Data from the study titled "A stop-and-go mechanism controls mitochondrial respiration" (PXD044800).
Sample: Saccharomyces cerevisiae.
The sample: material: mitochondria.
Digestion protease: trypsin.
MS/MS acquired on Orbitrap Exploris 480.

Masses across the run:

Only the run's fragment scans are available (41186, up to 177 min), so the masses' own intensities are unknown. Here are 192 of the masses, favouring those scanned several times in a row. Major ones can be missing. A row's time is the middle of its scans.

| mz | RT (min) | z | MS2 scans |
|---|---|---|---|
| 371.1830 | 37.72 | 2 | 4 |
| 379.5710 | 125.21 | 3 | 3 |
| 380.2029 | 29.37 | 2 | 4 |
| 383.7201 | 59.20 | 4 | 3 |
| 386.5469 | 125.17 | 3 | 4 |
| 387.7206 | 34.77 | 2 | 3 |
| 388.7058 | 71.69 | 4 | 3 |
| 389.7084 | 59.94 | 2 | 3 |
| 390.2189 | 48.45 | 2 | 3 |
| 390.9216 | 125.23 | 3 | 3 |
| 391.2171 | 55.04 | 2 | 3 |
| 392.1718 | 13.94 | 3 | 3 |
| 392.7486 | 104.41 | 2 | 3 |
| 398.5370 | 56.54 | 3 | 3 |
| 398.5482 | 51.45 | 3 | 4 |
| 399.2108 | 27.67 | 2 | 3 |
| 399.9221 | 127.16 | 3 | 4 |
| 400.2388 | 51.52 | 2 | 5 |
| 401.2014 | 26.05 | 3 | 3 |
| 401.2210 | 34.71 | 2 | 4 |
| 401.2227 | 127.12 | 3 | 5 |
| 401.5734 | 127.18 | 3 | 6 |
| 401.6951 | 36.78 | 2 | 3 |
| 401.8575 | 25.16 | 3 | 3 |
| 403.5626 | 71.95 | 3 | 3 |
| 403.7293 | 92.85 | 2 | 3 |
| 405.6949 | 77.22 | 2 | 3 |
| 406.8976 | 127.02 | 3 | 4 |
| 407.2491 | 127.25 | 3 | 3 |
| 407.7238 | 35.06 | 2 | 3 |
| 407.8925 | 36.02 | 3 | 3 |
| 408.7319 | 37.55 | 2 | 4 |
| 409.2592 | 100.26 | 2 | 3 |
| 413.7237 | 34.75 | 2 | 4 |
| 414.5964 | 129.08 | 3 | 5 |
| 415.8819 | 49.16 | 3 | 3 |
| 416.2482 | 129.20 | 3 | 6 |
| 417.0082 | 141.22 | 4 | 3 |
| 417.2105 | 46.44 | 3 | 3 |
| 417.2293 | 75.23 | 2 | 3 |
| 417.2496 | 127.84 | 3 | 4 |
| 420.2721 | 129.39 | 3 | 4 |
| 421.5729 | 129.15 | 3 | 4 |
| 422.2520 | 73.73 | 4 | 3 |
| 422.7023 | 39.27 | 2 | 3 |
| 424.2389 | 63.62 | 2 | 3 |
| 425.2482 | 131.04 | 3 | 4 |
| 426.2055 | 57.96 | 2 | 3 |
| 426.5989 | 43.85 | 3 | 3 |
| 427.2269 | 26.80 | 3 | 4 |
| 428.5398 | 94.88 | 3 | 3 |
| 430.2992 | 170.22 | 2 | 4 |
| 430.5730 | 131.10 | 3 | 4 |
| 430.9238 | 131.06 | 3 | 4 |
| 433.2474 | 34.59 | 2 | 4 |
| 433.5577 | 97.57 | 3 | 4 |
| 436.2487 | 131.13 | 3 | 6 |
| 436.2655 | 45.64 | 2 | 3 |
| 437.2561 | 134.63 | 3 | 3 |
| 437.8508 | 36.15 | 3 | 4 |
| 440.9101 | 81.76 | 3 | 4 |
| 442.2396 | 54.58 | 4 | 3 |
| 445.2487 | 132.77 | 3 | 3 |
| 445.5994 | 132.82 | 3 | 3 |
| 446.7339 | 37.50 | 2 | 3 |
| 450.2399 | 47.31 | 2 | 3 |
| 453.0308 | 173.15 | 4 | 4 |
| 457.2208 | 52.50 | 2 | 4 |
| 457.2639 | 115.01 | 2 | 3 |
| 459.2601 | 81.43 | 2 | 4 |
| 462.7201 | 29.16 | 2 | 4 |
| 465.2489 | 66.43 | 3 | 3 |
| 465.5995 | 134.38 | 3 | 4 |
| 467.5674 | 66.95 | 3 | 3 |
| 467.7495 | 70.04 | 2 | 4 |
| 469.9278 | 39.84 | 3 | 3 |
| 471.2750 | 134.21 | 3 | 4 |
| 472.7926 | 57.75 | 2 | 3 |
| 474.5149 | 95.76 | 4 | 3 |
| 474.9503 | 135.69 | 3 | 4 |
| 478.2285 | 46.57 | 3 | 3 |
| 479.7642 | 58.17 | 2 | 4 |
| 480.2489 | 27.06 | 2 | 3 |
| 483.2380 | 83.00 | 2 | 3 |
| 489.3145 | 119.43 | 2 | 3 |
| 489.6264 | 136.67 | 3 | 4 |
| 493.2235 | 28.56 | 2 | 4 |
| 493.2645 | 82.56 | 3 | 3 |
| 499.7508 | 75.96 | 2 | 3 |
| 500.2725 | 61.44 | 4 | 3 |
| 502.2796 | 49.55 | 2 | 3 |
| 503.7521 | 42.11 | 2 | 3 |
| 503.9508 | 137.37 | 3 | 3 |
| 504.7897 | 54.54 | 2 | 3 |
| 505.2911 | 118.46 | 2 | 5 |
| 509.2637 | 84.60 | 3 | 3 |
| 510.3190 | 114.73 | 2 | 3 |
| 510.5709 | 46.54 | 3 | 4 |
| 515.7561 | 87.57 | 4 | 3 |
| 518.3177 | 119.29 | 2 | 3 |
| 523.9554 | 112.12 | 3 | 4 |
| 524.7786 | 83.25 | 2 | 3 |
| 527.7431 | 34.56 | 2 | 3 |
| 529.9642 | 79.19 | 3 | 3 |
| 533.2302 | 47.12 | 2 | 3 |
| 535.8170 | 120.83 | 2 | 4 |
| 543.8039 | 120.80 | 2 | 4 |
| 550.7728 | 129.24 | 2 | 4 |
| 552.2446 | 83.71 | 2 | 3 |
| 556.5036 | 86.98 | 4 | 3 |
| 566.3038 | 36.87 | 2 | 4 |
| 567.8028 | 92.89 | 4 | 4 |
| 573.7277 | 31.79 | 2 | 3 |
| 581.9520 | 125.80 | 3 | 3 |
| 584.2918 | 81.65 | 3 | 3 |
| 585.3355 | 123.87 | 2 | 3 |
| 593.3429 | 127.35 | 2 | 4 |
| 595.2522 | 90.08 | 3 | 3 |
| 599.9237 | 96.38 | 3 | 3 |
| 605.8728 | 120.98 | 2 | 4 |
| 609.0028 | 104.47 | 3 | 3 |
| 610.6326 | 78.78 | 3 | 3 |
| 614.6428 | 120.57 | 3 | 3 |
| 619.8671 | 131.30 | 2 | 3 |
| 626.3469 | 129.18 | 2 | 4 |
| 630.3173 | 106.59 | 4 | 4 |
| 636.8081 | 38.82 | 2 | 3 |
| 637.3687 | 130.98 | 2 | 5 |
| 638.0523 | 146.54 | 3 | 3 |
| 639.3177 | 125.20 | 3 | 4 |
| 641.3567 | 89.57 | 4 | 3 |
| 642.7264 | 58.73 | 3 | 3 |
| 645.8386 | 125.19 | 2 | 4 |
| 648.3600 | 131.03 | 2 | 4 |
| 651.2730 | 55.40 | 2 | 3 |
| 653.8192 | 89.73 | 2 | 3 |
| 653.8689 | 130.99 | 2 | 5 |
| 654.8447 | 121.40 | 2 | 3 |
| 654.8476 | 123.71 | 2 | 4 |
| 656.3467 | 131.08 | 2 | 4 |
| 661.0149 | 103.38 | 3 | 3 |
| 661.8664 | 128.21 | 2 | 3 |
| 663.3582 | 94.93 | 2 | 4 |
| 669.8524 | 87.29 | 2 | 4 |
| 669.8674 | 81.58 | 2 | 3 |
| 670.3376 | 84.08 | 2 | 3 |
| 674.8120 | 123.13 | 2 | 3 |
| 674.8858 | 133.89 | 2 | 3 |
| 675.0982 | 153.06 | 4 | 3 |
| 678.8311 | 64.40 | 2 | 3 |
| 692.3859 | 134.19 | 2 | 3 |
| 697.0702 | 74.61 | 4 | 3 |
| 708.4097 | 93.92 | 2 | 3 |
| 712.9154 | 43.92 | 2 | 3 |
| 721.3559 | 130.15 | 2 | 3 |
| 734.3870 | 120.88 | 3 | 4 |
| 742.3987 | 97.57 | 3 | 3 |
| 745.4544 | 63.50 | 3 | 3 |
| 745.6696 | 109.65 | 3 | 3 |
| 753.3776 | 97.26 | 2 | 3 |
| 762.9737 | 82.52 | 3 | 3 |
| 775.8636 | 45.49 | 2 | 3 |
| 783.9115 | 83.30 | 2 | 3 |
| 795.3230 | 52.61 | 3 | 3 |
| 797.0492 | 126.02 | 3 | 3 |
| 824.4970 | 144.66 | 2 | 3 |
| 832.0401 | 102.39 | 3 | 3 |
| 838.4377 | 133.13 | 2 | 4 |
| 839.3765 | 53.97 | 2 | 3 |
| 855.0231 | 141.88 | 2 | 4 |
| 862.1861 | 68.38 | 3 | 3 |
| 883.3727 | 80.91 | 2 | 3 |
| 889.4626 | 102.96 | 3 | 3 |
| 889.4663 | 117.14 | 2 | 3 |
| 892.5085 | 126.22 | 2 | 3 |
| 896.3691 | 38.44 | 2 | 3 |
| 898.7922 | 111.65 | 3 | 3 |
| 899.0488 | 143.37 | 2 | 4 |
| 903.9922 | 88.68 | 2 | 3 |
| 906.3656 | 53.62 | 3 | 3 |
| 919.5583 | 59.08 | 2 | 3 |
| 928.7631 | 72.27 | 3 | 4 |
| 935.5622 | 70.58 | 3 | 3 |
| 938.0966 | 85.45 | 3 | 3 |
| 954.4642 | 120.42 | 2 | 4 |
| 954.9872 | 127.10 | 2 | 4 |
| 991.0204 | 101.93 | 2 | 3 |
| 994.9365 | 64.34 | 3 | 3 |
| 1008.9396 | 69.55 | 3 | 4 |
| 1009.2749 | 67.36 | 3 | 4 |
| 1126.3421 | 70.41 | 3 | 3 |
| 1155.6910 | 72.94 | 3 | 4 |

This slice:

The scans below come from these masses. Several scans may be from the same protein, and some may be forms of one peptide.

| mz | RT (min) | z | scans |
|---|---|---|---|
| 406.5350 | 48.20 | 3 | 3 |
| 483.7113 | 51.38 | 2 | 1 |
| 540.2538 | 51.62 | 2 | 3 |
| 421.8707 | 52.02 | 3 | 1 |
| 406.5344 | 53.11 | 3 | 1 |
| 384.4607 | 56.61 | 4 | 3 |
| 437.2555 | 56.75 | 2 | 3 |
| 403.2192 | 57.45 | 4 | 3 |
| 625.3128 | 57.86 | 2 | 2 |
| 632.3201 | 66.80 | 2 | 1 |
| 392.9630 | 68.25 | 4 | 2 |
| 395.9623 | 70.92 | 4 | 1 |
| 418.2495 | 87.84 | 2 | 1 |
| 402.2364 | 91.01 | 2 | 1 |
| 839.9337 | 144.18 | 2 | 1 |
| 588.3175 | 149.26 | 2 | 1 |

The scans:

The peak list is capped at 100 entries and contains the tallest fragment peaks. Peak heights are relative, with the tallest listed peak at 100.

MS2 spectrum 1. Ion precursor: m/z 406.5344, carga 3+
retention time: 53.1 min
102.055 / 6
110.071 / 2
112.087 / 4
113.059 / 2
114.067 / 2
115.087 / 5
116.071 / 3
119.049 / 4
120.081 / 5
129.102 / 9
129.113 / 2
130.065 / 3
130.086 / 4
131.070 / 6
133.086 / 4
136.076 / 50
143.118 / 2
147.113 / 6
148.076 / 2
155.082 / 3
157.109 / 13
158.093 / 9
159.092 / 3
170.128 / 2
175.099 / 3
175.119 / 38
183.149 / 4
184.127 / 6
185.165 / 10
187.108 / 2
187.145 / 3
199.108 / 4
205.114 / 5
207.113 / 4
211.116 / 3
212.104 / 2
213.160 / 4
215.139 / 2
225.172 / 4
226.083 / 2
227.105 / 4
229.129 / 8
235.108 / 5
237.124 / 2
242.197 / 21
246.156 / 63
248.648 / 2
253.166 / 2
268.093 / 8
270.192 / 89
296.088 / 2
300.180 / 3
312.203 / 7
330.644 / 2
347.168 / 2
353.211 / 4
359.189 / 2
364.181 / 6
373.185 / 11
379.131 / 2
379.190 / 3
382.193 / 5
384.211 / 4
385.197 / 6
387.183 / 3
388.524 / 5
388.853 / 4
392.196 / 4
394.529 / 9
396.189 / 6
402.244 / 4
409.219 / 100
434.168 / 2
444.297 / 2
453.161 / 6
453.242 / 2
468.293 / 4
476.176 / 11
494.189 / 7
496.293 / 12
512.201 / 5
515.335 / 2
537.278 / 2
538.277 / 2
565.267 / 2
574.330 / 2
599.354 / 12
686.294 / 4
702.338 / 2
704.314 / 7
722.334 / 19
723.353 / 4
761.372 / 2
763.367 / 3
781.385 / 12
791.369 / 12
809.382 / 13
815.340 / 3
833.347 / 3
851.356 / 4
Assignment: RLPED[-18.0106]ESYAR, 0.70; RLPEDE[-18.0106]SYAR, 0.15; something else, 0.15
The site of the modification is ambiguous.
Annotated peaks (top candidate): [(175.12, "y1"), (246.16, "y2"), (409.22, "y3"), (205.11, "y3^2"), (851.36, "y7"), (270.19, "b2"), (184.13, "b3^2"), (496.29, "b4"), (248.65, "b4^2"), (809.38, "b7"), (157.11, "y1-18"), (158.09, "y1-17"), (229.13, "y2-17"), (392.20, "y3-17"), (833.35, "y7-18"), (253.17, "b2-17"), (791.37, "b7-18"), (396.19, "b7-18^2"), (129.11, "a1"), (242.20, "a2"), (468.29, "a4"), (781.39, "a7"), (199.11, "internal-PE-28"), (207.11, "internal-YA-28"), (227.11, "internal-PE"), (235.11, "internal-YA"), (453.16, "internal-PED[-18.0106]E"), (102.06, "immonium E"), (112.09, "immonium R-17"), (136.08, "immonium Y")]

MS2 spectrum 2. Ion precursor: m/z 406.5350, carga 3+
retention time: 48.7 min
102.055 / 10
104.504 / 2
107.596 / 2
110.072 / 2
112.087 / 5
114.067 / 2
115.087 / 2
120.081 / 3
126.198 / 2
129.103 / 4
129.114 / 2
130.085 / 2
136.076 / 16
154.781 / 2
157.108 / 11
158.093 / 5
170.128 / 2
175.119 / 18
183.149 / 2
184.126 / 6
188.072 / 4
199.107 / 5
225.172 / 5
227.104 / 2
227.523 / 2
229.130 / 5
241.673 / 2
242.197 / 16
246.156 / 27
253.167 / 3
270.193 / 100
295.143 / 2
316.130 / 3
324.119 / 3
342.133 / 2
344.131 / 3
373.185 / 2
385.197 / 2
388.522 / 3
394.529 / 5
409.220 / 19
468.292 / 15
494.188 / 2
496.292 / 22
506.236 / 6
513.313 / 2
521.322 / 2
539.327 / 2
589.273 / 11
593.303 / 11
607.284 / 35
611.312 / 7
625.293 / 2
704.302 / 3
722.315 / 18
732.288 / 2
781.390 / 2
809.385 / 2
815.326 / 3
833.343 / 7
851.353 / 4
Assignment: RLPEDES[-18.0106]YAR, 0.40; RLPEDE[-18.0106]SYAR, 0.40; RLPED[-18.0106]ESYAR, 0.10
The site of the modification is ambiguous.
Annotated peaks (top candidate): [(175.12, "y1"), (246.16, "y2"), (409.22, "y3"), (607.28, "y5"), (722.32, "y6"), (851.35, "y7"), (270.19, "b2"), (184.13, "b3^2"), (496.29, "b4"), (611.31, "b5"), (809.39, "b7"), (157.11, "y1-18"), (158.09, "y1-17"), (229.13, "y2-17"), (589.27, "y5-18"), (295.14, "y5-18^2"), (704.30, "y6-18"), (833.34, "y7-18"), (253.17, "b2-17"), (593.30, "b5-18"), (129.11, "a1"), (242.20, "a2"), (468.29, "a4"), (781.39, "a7"), (199.11, "internal-PE-28"), (227.10, "internal-PE"), (102.06, "immonium E"), (112.09, "immonium R-17"), (136.08, "immonium Y")]

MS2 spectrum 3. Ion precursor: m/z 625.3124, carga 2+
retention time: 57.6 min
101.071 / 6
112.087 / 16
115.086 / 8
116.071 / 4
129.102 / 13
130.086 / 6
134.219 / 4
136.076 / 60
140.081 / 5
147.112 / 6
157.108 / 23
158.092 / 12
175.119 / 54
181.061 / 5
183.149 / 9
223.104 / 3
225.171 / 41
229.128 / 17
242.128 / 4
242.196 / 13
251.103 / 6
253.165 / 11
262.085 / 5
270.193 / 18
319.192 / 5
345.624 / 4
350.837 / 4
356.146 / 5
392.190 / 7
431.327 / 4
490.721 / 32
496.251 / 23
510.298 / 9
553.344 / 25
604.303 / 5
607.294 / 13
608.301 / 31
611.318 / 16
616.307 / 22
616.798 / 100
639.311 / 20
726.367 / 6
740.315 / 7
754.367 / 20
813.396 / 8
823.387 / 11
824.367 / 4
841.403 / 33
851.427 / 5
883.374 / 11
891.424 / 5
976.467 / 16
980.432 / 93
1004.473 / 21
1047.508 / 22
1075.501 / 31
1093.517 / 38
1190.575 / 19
Assignment: RLPEDE[+14.0157]SYAR, 0.85; RLPE[+14.0157]DESYAR, 0.05
The site of the modification is ambiguous.
Annotated peaks (top candidate): [(175.12, "y1"), (496.25, "y4"), (639.31, "y5"), (883.37, "y7"), (980.43, "y8"), (490.72, "y8^2"), (1093.52, "y9"), (270.19, "b2"), (611.32, "b5"), (754.37, "b6"), (841.40, "b7"), (1004.47, "b8"), (1075.50, "b9"), (157.11, "y1-18"), (158.09, "y1-17"), (229.13, "y2-17"), (392.19, "y3-17"), (253.17, "b2-17"), (823.39, "b7-18"), (242.20, "a2"), (1047.51, "a9"), (616.31, "precursor-18^2"), (616.80, "precursor-17^2"), (251.10, "internal-SY"), (112.09, "immonium R-17"), (136.08, "immonium Y")]

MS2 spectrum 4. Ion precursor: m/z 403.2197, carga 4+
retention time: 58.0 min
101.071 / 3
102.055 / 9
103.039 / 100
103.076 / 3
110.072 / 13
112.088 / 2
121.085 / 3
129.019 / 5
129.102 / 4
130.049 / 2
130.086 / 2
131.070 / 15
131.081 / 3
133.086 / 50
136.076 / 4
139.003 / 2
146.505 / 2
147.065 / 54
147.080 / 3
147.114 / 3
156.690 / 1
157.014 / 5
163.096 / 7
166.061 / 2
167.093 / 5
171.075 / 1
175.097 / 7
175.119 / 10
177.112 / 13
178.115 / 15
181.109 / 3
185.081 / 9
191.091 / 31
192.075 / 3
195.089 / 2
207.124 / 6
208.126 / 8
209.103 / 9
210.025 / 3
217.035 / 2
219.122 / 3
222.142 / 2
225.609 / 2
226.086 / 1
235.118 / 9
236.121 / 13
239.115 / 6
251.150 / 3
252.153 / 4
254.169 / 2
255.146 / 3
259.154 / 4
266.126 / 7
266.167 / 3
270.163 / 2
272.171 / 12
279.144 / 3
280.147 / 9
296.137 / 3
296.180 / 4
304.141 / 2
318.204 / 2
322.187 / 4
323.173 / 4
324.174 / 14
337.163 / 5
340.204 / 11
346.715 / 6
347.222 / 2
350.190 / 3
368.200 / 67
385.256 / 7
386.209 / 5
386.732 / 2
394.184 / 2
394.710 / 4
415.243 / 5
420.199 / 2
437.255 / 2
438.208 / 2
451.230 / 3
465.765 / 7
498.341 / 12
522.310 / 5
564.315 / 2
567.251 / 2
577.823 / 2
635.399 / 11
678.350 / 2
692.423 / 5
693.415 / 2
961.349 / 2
Assignment: AHQTELTHH[+57.0215]LLPR, 0.35; AHQTELTH[+57.0215]HLLPR, 0.35; something else, 0.30
The site of the modification is ambiguous.
Annotated peaks (top candidate): [(175.12, "y1"), (272.17, "y2"), (385.26, "y3"), (498.34, "y4"), (692.42, "y5"), (346.72, "y5^2"), (415.24, "y6^2"), (465.77, "y7^2"), (522.31, "y8^2"), (209.10, "b2"), (337.16, "b3"), (438.21, "b4"), (567.25, "b5"), (255.15, "y2-17"), (577.82, "y9-18^2"), (191.09, "b2-18"), (420.20, "b4-18"), (181.11, "a2"), (101.07, "immonium Q"), (102.06, "immonium E"), (110.07, "immonium H"), (112.09, "immonium R-17")]

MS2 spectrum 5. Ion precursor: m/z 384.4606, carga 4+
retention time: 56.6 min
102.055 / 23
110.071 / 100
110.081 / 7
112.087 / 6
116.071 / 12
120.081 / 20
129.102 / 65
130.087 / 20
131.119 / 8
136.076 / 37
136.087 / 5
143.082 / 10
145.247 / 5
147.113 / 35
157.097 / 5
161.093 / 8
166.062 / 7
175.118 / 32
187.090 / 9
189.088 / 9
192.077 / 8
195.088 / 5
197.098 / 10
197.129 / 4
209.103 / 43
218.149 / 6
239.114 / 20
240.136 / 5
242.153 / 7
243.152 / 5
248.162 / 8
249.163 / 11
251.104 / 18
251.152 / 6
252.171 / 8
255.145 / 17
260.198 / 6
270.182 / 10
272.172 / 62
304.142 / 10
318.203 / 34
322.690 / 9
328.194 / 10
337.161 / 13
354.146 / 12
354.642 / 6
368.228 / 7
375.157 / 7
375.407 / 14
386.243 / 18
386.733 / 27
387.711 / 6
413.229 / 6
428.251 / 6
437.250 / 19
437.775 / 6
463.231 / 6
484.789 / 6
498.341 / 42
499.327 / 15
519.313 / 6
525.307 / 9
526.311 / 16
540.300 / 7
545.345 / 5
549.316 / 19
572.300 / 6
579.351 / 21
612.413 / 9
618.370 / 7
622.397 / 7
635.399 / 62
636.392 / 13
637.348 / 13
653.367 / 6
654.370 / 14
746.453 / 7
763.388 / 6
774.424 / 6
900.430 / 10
Assignment: AHQTELT[-18.0106]HHLLPR, 0.80; AHQTE[-18.0106]LTHHLLPR, 0.10
The site of the modification is ambiguous.
Annotated peaks (top candidate): [(175.12, "y1"), (272.17, "y2"), (498.34, "y4"), (635.40, "y5"), (318.20, "y5^2"), (386.73, "y6^2"), (428.25, "y7^2"), (484.79, "y8^2"), (549.32, "y9^2"), (209.10, "b2"), (337.16, "b3"), (900.43, "b8"), (255.15, "y2-17"), (368.23, "y3-17"), (618.37, "y5-17"), (197.13, "internal-LT[-18.0106]"), (251.15, "internal-HL"), (463.23, "internal-ELT[-18.0106]H"), (102.06, "immonium E"), (110.07, "immonium H"), (112.09, "immonium R-17")]

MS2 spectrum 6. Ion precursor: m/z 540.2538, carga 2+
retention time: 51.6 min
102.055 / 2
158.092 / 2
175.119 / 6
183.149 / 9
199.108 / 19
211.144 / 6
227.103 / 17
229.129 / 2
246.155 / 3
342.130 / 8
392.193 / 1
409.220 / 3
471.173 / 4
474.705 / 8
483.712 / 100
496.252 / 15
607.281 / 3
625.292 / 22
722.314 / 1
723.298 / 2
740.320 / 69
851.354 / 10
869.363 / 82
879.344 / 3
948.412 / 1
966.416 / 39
Assignment: LPEDESYAR, 0.99
Annotated peaks: [(175.12, "y1"), (246.16, "y2"), (409.22, "y3"), (496.25, "y4"), (625.29, "y5"), (740.32, "y6"), (869.36, "y7"), (966.42, "y8"), (483.71, "y8^2"), (211.14, "b2"), (158.09, "y1-17"), (229.13, "y2-17"), (392.19, "y3-17"), (607.28, "y5-18"), (722.31, "y6-18"), (723.30, "y6-17"), (851.35, "y7-18"), (948.41, "y8-18"), (474.71, "y8-18^2"), (183.15, "a2"), (199.11, "internal-PE-28"), (227.10, "internal-PE"), (342.13, "internal-PED"), (471.17, "internal-PEDE"), (102.06, "immonium E")]

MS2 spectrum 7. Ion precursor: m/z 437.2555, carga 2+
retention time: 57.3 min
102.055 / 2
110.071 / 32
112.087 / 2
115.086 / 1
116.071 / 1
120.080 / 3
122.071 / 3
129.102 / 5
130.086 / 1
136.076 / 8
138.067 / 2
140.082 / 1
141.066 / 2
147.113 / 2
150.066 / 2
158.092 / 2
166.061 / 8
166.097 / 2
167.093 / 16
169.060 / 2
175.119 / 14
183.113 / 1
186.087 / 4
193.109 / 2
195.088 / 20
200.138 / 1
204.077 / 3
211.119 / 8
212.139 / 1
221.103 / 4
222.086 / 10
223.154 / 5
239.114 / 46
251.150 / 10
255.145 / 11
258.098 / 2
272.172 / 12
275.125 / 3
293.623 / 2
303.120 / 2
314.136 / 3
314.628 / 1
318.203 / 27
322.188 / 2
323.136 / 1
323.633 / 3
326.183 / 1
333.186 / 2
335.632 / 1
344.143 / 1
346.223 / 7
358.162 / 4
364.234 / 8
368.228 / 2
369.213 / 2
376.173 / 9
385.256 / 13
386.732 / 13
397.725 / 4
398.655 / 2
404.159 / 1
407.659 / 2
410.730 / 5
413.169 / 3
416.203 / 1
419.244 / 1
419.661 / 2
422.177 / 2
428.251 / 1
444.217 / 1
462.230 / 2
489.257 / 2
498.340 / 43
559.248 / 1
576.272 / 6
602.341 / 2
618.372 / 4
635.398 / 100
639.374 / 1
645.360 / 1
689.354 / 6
Assignment: THHLLPR, 0.99
Annotated peaks: [(175.12, "y1"), (272.17, "y2"), (385.26, "y3"), (498.34, "y4"), (635.40, "y5"), (318.20, "y5^2"), (386.73, "y6^2"), (239.11, "b2"), (376.17, "b3"), (489.26, "b4"), (602.34, "b5"), (158.09, "y1-17"), (255.15, "y2-17"), (368.23, "y3-17"), (618.37, "y5-17"), (221.10, "b2-18"), (358.16, "b3-18"), (211.12, "a2"), (428.25, "precursor-18^2"), (223.15, "internal-HL-28"), (251.15, "internal-HL"), (275.13, "internal-HH"), (364.23, "internal-HLL"), (110.07, "immonium H"), (112.09, "immonium R-17")]

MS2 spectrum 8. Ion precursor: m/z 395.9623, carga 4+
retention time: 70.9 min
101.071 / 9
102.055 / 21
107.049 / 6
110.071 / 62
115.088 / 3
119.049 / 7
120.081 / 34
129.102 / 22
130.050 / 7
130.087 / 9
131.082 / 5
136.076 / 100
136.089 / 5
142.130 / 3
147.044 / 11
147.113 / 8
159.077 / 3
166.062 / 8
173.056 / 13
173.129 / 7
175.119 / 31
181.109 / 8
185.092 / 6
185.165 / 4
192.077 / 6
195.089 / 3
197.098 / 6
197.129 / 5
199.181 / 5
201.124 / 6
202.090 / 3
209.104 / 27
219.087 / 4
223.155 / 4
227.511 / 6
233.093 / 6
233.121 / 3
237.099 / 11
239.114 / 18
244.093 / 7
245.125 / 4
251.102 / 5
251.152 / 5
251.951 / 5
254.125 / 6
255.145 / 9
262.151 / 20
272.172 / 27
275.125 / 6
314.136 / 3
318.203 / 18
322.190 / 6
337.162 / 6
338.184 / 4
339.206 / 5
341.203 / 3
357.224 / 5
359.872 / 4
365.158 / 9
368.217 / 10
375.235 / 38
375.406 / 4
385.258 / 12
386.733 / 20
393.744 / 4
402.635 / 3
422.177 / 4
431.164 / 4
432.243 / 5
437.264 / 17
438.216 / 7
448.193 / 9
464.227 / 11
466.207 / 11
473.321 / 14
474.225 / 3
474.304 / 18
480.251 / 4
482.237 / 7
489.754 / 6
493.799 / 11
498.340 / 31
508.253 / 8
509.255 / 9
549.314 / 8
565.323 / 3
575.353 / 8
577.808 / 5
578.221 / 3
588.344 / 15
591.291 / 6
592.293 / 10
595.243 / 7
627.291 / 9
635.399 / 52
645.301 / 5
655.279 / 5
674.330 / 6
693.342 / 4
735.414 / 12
Against scan 7, this peptide measures about 707.32 Da heavier. Shared peaks include that scan's y1, y2, y3, y4, y5, y5^2 and y6^2.
Assignment: [+27.9949]-AHQTELTHHLLPR, 0.55; AHQT[+27.9949]ELTHHLLPR, 0.25; something else, 0.20
The site of the modification is ambiguous.
Annotated peaks (top candidate): [(175.12, "y1"), (272.17, "y2"), (385.26, "y3"), (498.34, "y4"), (635.40, "y5"), (318.20, "y5^2"), (386.73, "y6^2"), (493.80, "y8^2"), (237.10, "b2"), (365.16, "b3"), (466.21, "b4"), (595.24, "b5"), (255.15, "y2-17"), (549.31, "y9-18^2"), (219.09, "b2-18"), (448.19, "b4-18"), (578.22, "b5-17"), (209.10, "a2"), (337.16, "a3"), (101.07, "immonium Q"), (102.06, "immonium E"), (110.07, "immonium H")]

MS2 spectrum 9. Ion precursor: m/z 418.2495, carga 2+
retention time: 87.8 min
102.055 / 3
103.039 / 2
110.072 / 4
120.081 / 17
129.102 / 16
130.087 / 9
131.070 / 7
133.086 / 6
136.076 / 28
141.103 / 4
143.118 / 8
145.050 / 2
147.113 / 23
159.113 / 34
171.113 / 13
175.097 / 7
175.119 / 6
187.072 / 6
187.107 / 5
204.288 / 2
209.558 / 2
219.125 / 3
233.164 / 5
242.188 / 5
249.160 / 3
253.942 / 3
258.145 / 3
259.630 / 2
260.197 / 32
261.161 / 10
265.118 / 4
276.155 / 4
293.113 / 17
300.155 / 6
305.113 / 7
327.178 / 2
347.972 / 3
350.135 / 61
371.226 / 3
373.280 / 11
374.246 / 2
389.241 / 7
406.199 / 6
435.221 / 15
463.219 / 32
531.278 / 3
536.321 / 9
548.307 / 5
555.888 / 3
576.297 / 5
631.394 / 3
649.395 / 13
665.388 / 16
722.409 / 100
Assignment: no reliable match

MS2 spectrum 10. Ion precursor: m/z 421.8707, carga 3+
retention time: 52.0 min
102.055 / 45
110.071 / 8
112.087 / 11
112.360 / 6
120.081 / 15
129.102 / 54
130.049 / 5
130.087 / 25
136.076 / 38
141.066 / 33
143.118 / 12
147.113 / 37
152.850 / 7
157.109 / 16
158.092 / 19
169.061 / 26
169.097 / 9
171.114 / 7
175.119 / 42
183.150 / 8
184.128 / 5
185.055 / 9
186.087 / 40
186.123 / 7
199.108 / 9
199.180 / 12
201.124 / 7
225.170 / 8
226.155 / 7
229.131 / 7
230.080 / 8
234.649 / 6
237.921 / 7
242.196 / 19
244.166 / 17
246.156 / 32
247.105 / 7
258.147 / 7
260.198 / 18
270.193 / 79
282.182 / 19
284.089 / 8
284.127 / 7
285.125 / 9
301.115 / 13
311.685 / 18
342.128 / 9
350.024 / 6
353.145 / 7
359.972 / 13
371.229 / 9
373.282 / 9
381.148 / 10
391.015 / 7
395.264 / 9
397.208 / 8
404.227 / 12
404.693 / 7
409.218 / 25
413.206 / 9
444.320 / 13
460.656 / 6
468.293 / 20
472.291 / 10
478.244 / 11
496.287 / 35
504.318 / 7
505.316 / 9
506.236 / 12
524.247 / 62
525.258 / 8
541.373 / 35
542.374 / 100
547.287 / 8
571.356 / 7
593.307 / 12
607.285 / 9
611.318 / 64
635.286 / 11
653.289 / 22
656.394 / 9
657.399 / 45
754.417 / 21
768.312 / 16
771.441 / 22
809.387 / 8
Relative to scan 3, this peptide measures about 13.98 Da heavier. Shared peaks include that scan's b2, b5 and y1. Moved by the same mass: scan 3's y5 to 653.29.
Assignment: RLPEDES[+27.9949]YAR, 0.90
Annotated peaks: [(175.12, "y1"), (246.16, "y2"), (409.22, "y3"), (524.25, "y4"), (653.29, "y5"), (768.31, "y6"), (270.19, "b2"), (184.13, "b3^2"), (496.29, "b4"), (611.32, "b5"), (157.11, "y1-18"), (158.09, "y1-17"), (229.13, "y2-17"), (506.24, "y4-18"), (635.29, "y5-18"), (593.31, "b5-18"), (242.20, "a2"), (468.29, "a4"), (342.13, "internal-PED"), (102.06, "immonium E"), (112.09, "immonium R-17"), (136.08, "immonium Y")]

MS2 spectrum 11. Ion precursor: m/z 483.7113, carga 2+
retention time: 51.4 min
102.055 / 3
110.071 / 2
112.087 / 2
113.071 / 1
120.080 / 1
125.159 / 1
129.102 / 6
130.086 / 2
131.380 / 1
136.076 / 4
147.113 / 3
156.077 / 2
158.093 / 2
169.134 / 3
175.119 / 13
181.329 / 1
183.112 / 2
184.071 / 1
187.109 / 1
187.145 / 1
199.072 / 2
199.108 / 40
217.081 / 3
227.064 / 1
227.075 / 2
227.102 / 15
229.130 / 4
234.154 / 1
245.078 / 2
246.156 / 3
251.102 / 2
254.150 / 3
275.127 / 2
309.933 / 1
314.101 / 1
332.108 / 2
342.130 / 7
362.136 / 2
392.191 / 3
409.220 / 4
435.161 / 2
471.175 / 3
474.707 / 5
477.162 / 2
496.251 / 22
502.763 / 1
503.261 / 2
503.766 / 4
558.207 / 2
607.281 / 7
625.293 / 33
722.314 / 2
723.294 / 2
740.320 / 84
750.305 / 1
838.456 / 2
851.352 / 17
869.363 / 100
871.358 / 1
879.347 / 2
Relative to scan 6, the neutral mass is about 113.08 Da lighter. Recurring here: scan 6's y1, y2, y3, y4, y5, y6 and y7.
Assignment: PEDESYAR, 0.99
Annotated peaks: [(175.12, "y1"), (246.16, "y2"), (409.22, "y3"), (496.25, "y4"), (625.29, "y5"), (740.32, "y6"), (869.36, "y7"), (227.10, "b2"), (342.13, "b3"), (471.18, "b4"), (558.21, "b5"), (158.09, "y1-17"), (229.13, "y2-17"), (392.19, "y3-17"), (607.28, "y5-18"), (722.31, "y6-18"), (723.29, "y6-17"), (851.35, "y7-18"), (199.11, "a2"), (474.71, "precursor-18^2"), (199.07, "internal-ES-18"), (217.08, "internal-ES"), (227.06, "internal-ED-18"), (245.08, "internal-ED"), (251.10, "internal-SY"), (332.11, "internal-DES"), (102.06, "immonium E"), (112.09, "immonium R-17"), (136.08, "immonium Y")]

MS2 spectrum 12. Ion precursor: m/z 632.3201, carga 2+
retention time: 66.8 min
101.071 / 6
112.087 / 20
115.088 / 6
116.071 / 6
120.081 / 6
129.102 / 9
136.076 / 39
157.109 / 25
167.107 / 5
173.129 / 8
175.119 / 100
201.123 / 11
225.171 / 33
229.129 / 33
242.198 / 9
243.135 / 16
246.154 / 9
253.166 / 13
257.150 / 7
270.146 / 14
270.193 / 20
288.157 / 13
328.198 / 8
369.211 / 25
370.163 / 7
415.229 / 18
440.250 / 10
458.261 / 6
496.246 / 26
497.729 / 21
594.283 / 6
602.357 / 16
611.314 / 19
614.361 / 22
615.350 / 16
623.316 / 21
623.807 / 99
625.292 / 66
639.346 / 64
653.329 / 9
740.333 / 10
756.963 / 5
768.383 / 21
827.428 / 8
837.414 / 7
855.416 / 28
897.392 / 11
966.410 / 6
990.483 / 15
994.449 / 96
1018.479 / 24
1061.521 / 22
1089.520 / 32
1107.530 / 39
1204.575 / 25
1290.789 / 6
Assignment: not identified

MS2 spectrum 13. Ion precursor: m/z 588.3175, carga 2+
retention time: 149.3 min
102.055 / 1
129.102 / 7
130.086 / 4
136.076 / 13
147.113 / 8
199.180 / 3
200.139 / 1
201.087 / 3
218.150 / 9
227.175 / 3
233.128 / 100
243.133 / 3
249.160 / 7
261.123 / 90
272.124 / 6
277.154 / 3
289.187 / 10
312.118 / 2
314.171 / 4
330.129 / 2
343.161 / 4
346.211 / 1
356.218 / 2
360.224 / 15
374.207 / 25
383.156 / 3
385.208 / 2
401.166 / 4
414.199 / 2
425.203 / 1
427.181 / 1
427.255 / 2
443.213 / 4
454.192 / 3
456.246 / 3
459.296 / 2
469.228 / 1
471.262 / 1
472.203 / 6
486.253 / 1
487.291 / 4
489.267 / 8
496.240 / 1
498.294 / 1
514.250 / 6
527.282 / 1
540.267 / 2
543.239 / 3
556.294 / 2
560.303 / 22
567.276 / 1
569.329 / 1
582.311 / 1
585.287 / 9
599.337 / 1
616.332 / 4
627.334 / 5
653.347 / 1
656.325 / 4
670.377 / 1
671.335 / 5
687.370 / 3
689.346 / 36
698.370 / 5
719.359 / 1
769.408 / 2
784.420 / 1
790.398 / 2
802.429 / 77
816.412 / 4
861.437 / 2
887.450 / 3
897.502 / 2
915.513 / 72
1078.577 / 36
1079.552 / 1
Assignment: PYILEAEAAAK, 0.99
Annotated peaks: [(147.11, "y1"), (218.15, "y2"), (289.19, "y3"), (360.22, "y4"), (489.27, "y5"), (560.30, "y6"), (689.35, "y7"), (802.43, "y8"), (915.51, "y9"), (1078.58, "y10"), (261.12, "b2"), (374.21, "b3"), (487.29, "b4"), (616.33, "b5"), (687.37, "b6"), (816.41, "b7"), (887.45, "b8"), (129.10, "y1-18"), (130.09, "y1-17"), (200.14, "y2-18"), (671.34, "y7-18"), (784.42, "y8-18"), (897.50, "y9-18"), (233.13, "a2"), (346.21, "a3"), (459.30, "a4"), (199.18, "internal-IL-28"), (201.09, "internal-EA"), (227.18, "internal-IL"), (243.13, "internal-LE"), (249.16, "internal-YI-28"), (272.12, "internal-AEA"), (277.15, "internal-YI"), (312.12, "internal-EAE-18"), (314.17, "internal-LEA"), (330.13, "internal-EAE"), (343.16, "internal-AEAA"), (356.22, "internal-ILE"), (401.17, "internal-EAEA"), (427.26, "internal-ILEA"), (443.21, "internal-LEAE"), (102.06, "immonium E"), (136.08, "immonium Y")]

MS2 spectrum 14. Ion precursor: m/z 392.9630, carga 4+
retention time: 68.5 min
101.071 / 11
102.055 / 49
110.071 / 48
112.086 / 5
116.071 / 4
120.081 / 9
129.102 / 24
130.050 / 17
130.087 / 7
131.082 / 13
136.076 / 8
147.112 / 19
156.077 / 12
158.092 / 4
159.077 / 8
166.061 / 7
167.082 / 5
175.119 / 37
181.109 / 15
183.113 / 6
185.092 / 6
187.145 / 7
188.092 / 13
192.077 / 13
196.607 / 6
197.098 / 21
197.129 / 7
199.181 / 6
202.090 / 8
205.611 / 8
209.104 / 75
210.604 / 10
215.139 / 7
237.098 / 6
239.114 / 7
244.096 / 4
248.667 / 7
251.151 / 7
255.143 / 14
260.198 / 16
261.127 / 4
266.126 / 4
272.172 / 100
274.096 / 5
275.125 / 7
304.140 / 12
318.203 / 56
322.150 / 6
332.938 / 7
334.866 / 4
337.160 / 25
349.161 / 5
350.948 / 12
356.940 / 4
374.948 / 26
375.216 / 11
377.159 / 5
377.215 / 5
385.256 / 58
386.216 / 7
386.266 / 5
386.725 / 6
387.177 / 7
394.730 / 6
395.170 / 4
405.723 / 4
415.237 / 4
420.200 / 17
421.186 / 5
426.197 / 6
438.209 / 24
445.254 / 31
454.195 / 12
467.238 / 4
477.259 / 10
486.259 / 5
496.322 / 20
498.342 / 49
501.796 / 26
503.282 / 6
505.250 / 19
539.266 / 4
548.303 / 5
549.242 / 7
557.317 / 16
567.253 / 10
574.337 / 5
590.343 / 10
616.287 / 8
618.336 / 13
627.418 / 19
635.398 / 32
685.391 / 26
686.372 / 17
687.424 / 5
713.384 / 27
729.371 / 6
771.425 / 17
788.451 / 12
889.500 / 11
Compared with scan 7, the neutral mass is about 695.33 Da heavier. The peaks in common include scan 7's y1, y2, y3, y4, y5 and y5^2.
Assignment: AHQTELTH[+15.9949]HLLPR, 0.90
Annotated peaks: [(175.12, "y1"), (272.17, "y2"), (385.26, "y3"), (498.34, "y4"), (635.40, "y5"), (318.20, "y5^2"), (788.45, "y6"), (394.73, "y6^2"), (889.50, "y7"), (445.25, "y7^2"), (501.80, "y8^2"), (334.87, "y8^3"), (209.10, "b2"), (337.16, "b3"), (438.21, "b4"), (567.25, "b5"), (158.09, "y1-17"), (255.14, "y2-17"), (771.43, "y6-17"), (386.22, "y6-17^2"), (557.32, "y9-18^2"), (420.20, "b4-18"), (421.19, "b4-17"), (210.60, "b4-18^2"), (549.24, "b5-18"), (275.13, "b5-18^2"), (181.11, "a2"), (187.15, "internal-LT-28"), (197.13, "internal-LT-18"), (215.14, "internal-LT"), (251.15, "internal-HL"), (266.13, "internal-HQ"), (505.25, "internal-LTH[+15.9949]H"), (101.07, "immonium Q"), (102.06, "immonium E"), (110.07, "immonium H"), (112.09, "immonium R-17")]

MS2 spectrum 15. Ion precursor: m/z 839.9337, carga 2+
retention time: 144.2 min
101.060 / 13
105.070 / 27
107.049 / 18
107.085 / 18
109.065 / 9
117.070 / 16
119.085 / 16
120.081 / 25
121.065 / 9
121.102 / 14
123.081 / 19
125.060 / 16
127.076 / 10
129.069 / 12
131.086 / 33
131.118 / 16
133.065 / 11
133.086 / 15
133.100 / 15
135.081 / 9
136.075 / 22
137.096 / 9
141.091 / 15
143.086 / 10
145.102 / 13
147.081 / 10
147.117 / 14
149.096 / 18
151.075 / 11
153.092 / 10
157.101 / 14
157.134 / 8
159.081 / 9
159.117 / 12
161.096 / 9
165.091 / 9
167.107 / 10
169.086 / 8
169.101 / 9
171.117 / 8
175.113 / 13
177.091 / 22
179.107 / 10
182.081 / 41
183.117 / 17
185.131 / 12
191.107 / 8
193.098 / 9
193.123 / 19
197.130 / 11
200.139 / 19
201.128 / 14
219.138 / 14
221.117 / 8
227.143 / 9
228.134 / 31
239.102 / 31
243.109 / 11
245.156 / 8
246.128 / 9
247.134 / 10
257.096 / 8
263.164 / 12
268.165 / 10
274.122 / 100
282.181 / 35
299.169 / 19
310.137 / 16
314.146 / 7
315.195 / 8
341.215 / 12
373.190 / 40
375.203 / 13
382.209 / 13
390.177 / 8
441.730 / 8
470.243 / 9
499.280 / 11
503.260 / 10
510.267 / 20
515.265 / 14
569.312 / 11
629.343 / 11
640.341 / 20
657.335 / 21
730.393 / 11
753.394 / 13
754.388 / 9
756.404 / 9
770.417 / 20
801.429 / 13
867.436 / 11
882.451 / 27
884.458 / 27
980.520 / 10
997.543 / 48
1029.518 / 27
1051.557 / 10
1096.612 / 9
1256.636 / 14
Assignment: LC[+57.0215]VPVANQFINLAGY, 0.99
Annotated peaks: [(182.08, "y1"), (239.10, "y2"), (310.14, "y3"), (274.12, "b2"), (373.19, "b3"), (470.24, "b4"), (569.31, "b5"), (754.39, "b7"), (882.45, "b8"), (1029.52, "b9"), (1256.64, "b11"), (246.13, "a2"), (268.17, "internal-PVA"), (299.17, "internal-NLA"), (314.15, "internal-ANQ"), (341.22, "internal-INL"), (375.20, "internal-FIN"), (382.21, "internal-PVAN"), (390.18, "internal-NQF"), (503.26, "internal-NQFI"), (510.27, "internal-PVANQ"), (657.34, "internal-PVANQF"), (120.08, "immonium F"), (136.08, "immonium Y")]

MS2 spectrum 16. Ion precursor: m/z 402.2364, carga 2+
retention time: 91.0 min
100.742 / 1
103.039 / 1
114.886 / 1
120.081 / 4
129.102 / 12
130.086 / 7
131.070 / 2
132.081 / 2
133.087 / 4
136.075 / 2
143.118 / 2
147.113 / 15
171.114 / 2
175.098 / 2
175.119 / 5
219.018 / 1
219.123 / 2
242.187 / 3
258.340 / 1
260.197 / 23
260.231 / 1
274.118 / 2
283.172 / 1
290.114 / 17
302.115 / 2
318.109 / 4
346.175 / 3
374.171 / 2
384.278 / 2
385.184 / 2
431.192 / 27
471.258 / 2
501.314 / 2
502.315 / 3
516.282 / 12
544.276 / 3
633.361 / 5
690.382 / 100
Assignment: IGD[-18.0106]YILK, 0.85; something else, 0.15
Annotated peaks: [(147.11, "y1"), (260.20, "y2"), (633.36, "y5"), (690.38, "y6"), (171.11, "b2"), (431.19, "b4"), (544.28, "b5"), (129.10, "y1-18"), (130.09, "y1-17"), (242.19, "y2-18"), (143.12, "a2"), (516.28, "a5"), (318.11, "internal-GD[-18.0106]Y"), (374.17, "internal-D[-18.0106]YI"), (136.08, "immonium Y")]

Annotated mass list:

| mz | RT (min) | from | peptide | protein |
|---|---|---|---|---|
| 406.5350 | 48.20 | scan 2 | RLPEDES[-18.0106]YAR (site uncertain) | QCR7 |
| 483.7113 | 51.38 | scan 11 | PEDESYAR | QCR7 |
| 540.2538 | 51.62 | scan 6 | LPEDESYAR | QCR7 |
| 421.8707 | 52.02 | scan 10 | RLPEDES[+27.9949]YAR | QCR7 |
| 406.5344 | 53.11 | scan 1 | RLPED[-18.0106]ESYAR (site uncertain) | QCR7 |
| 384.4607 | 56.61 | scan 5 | AHQTELT[-18.0106]HHLLPR (site uncertain) | QCR7 |
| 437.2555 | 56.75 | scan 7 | THHLLPR | QCR7 |
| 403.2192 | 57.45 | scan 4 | AHQTELTHH[+57.0215]LLPR (only a guess) | QCR7, if the peptide is right |
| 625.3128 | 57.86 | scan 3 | RLPEDE[+14.0157]SYAR (site uncertain) | QCR7 |
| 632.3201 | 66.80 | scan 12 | unassigned | - |
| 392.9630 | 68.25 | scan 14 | AHQTELTH[+15.9949]HLLPR | QCR7 |
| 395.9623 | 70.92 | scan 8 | [+27.9949]-AHQTELTHHLLPR (uncertain) | QCR7, if the peptide is right |
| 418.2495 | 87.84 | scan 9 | unassigned | - |
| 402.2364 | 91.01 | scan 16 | IGD[-18.0106]YILK | QCR7 |
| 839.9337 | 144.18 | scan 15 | LC[+57.0215]VPVANQFINLAGY | QCR7 |
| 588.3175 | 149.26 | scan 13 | PYILEAEAAAK | QCR7 |

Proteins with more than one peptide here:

- Scans 1, 2, 3, 5, 6, 7, 10, 11, 13, 14, 15 and 16: 8 peptides of Cytochrome b-c1 complex subunit 7, mitochondrial (QCR7, P00128). These scans cover residues 11-17, 24-38, 62-71, 78-90 and 105-115 of its 127 residues. Scans 4 and 8 may belong here too.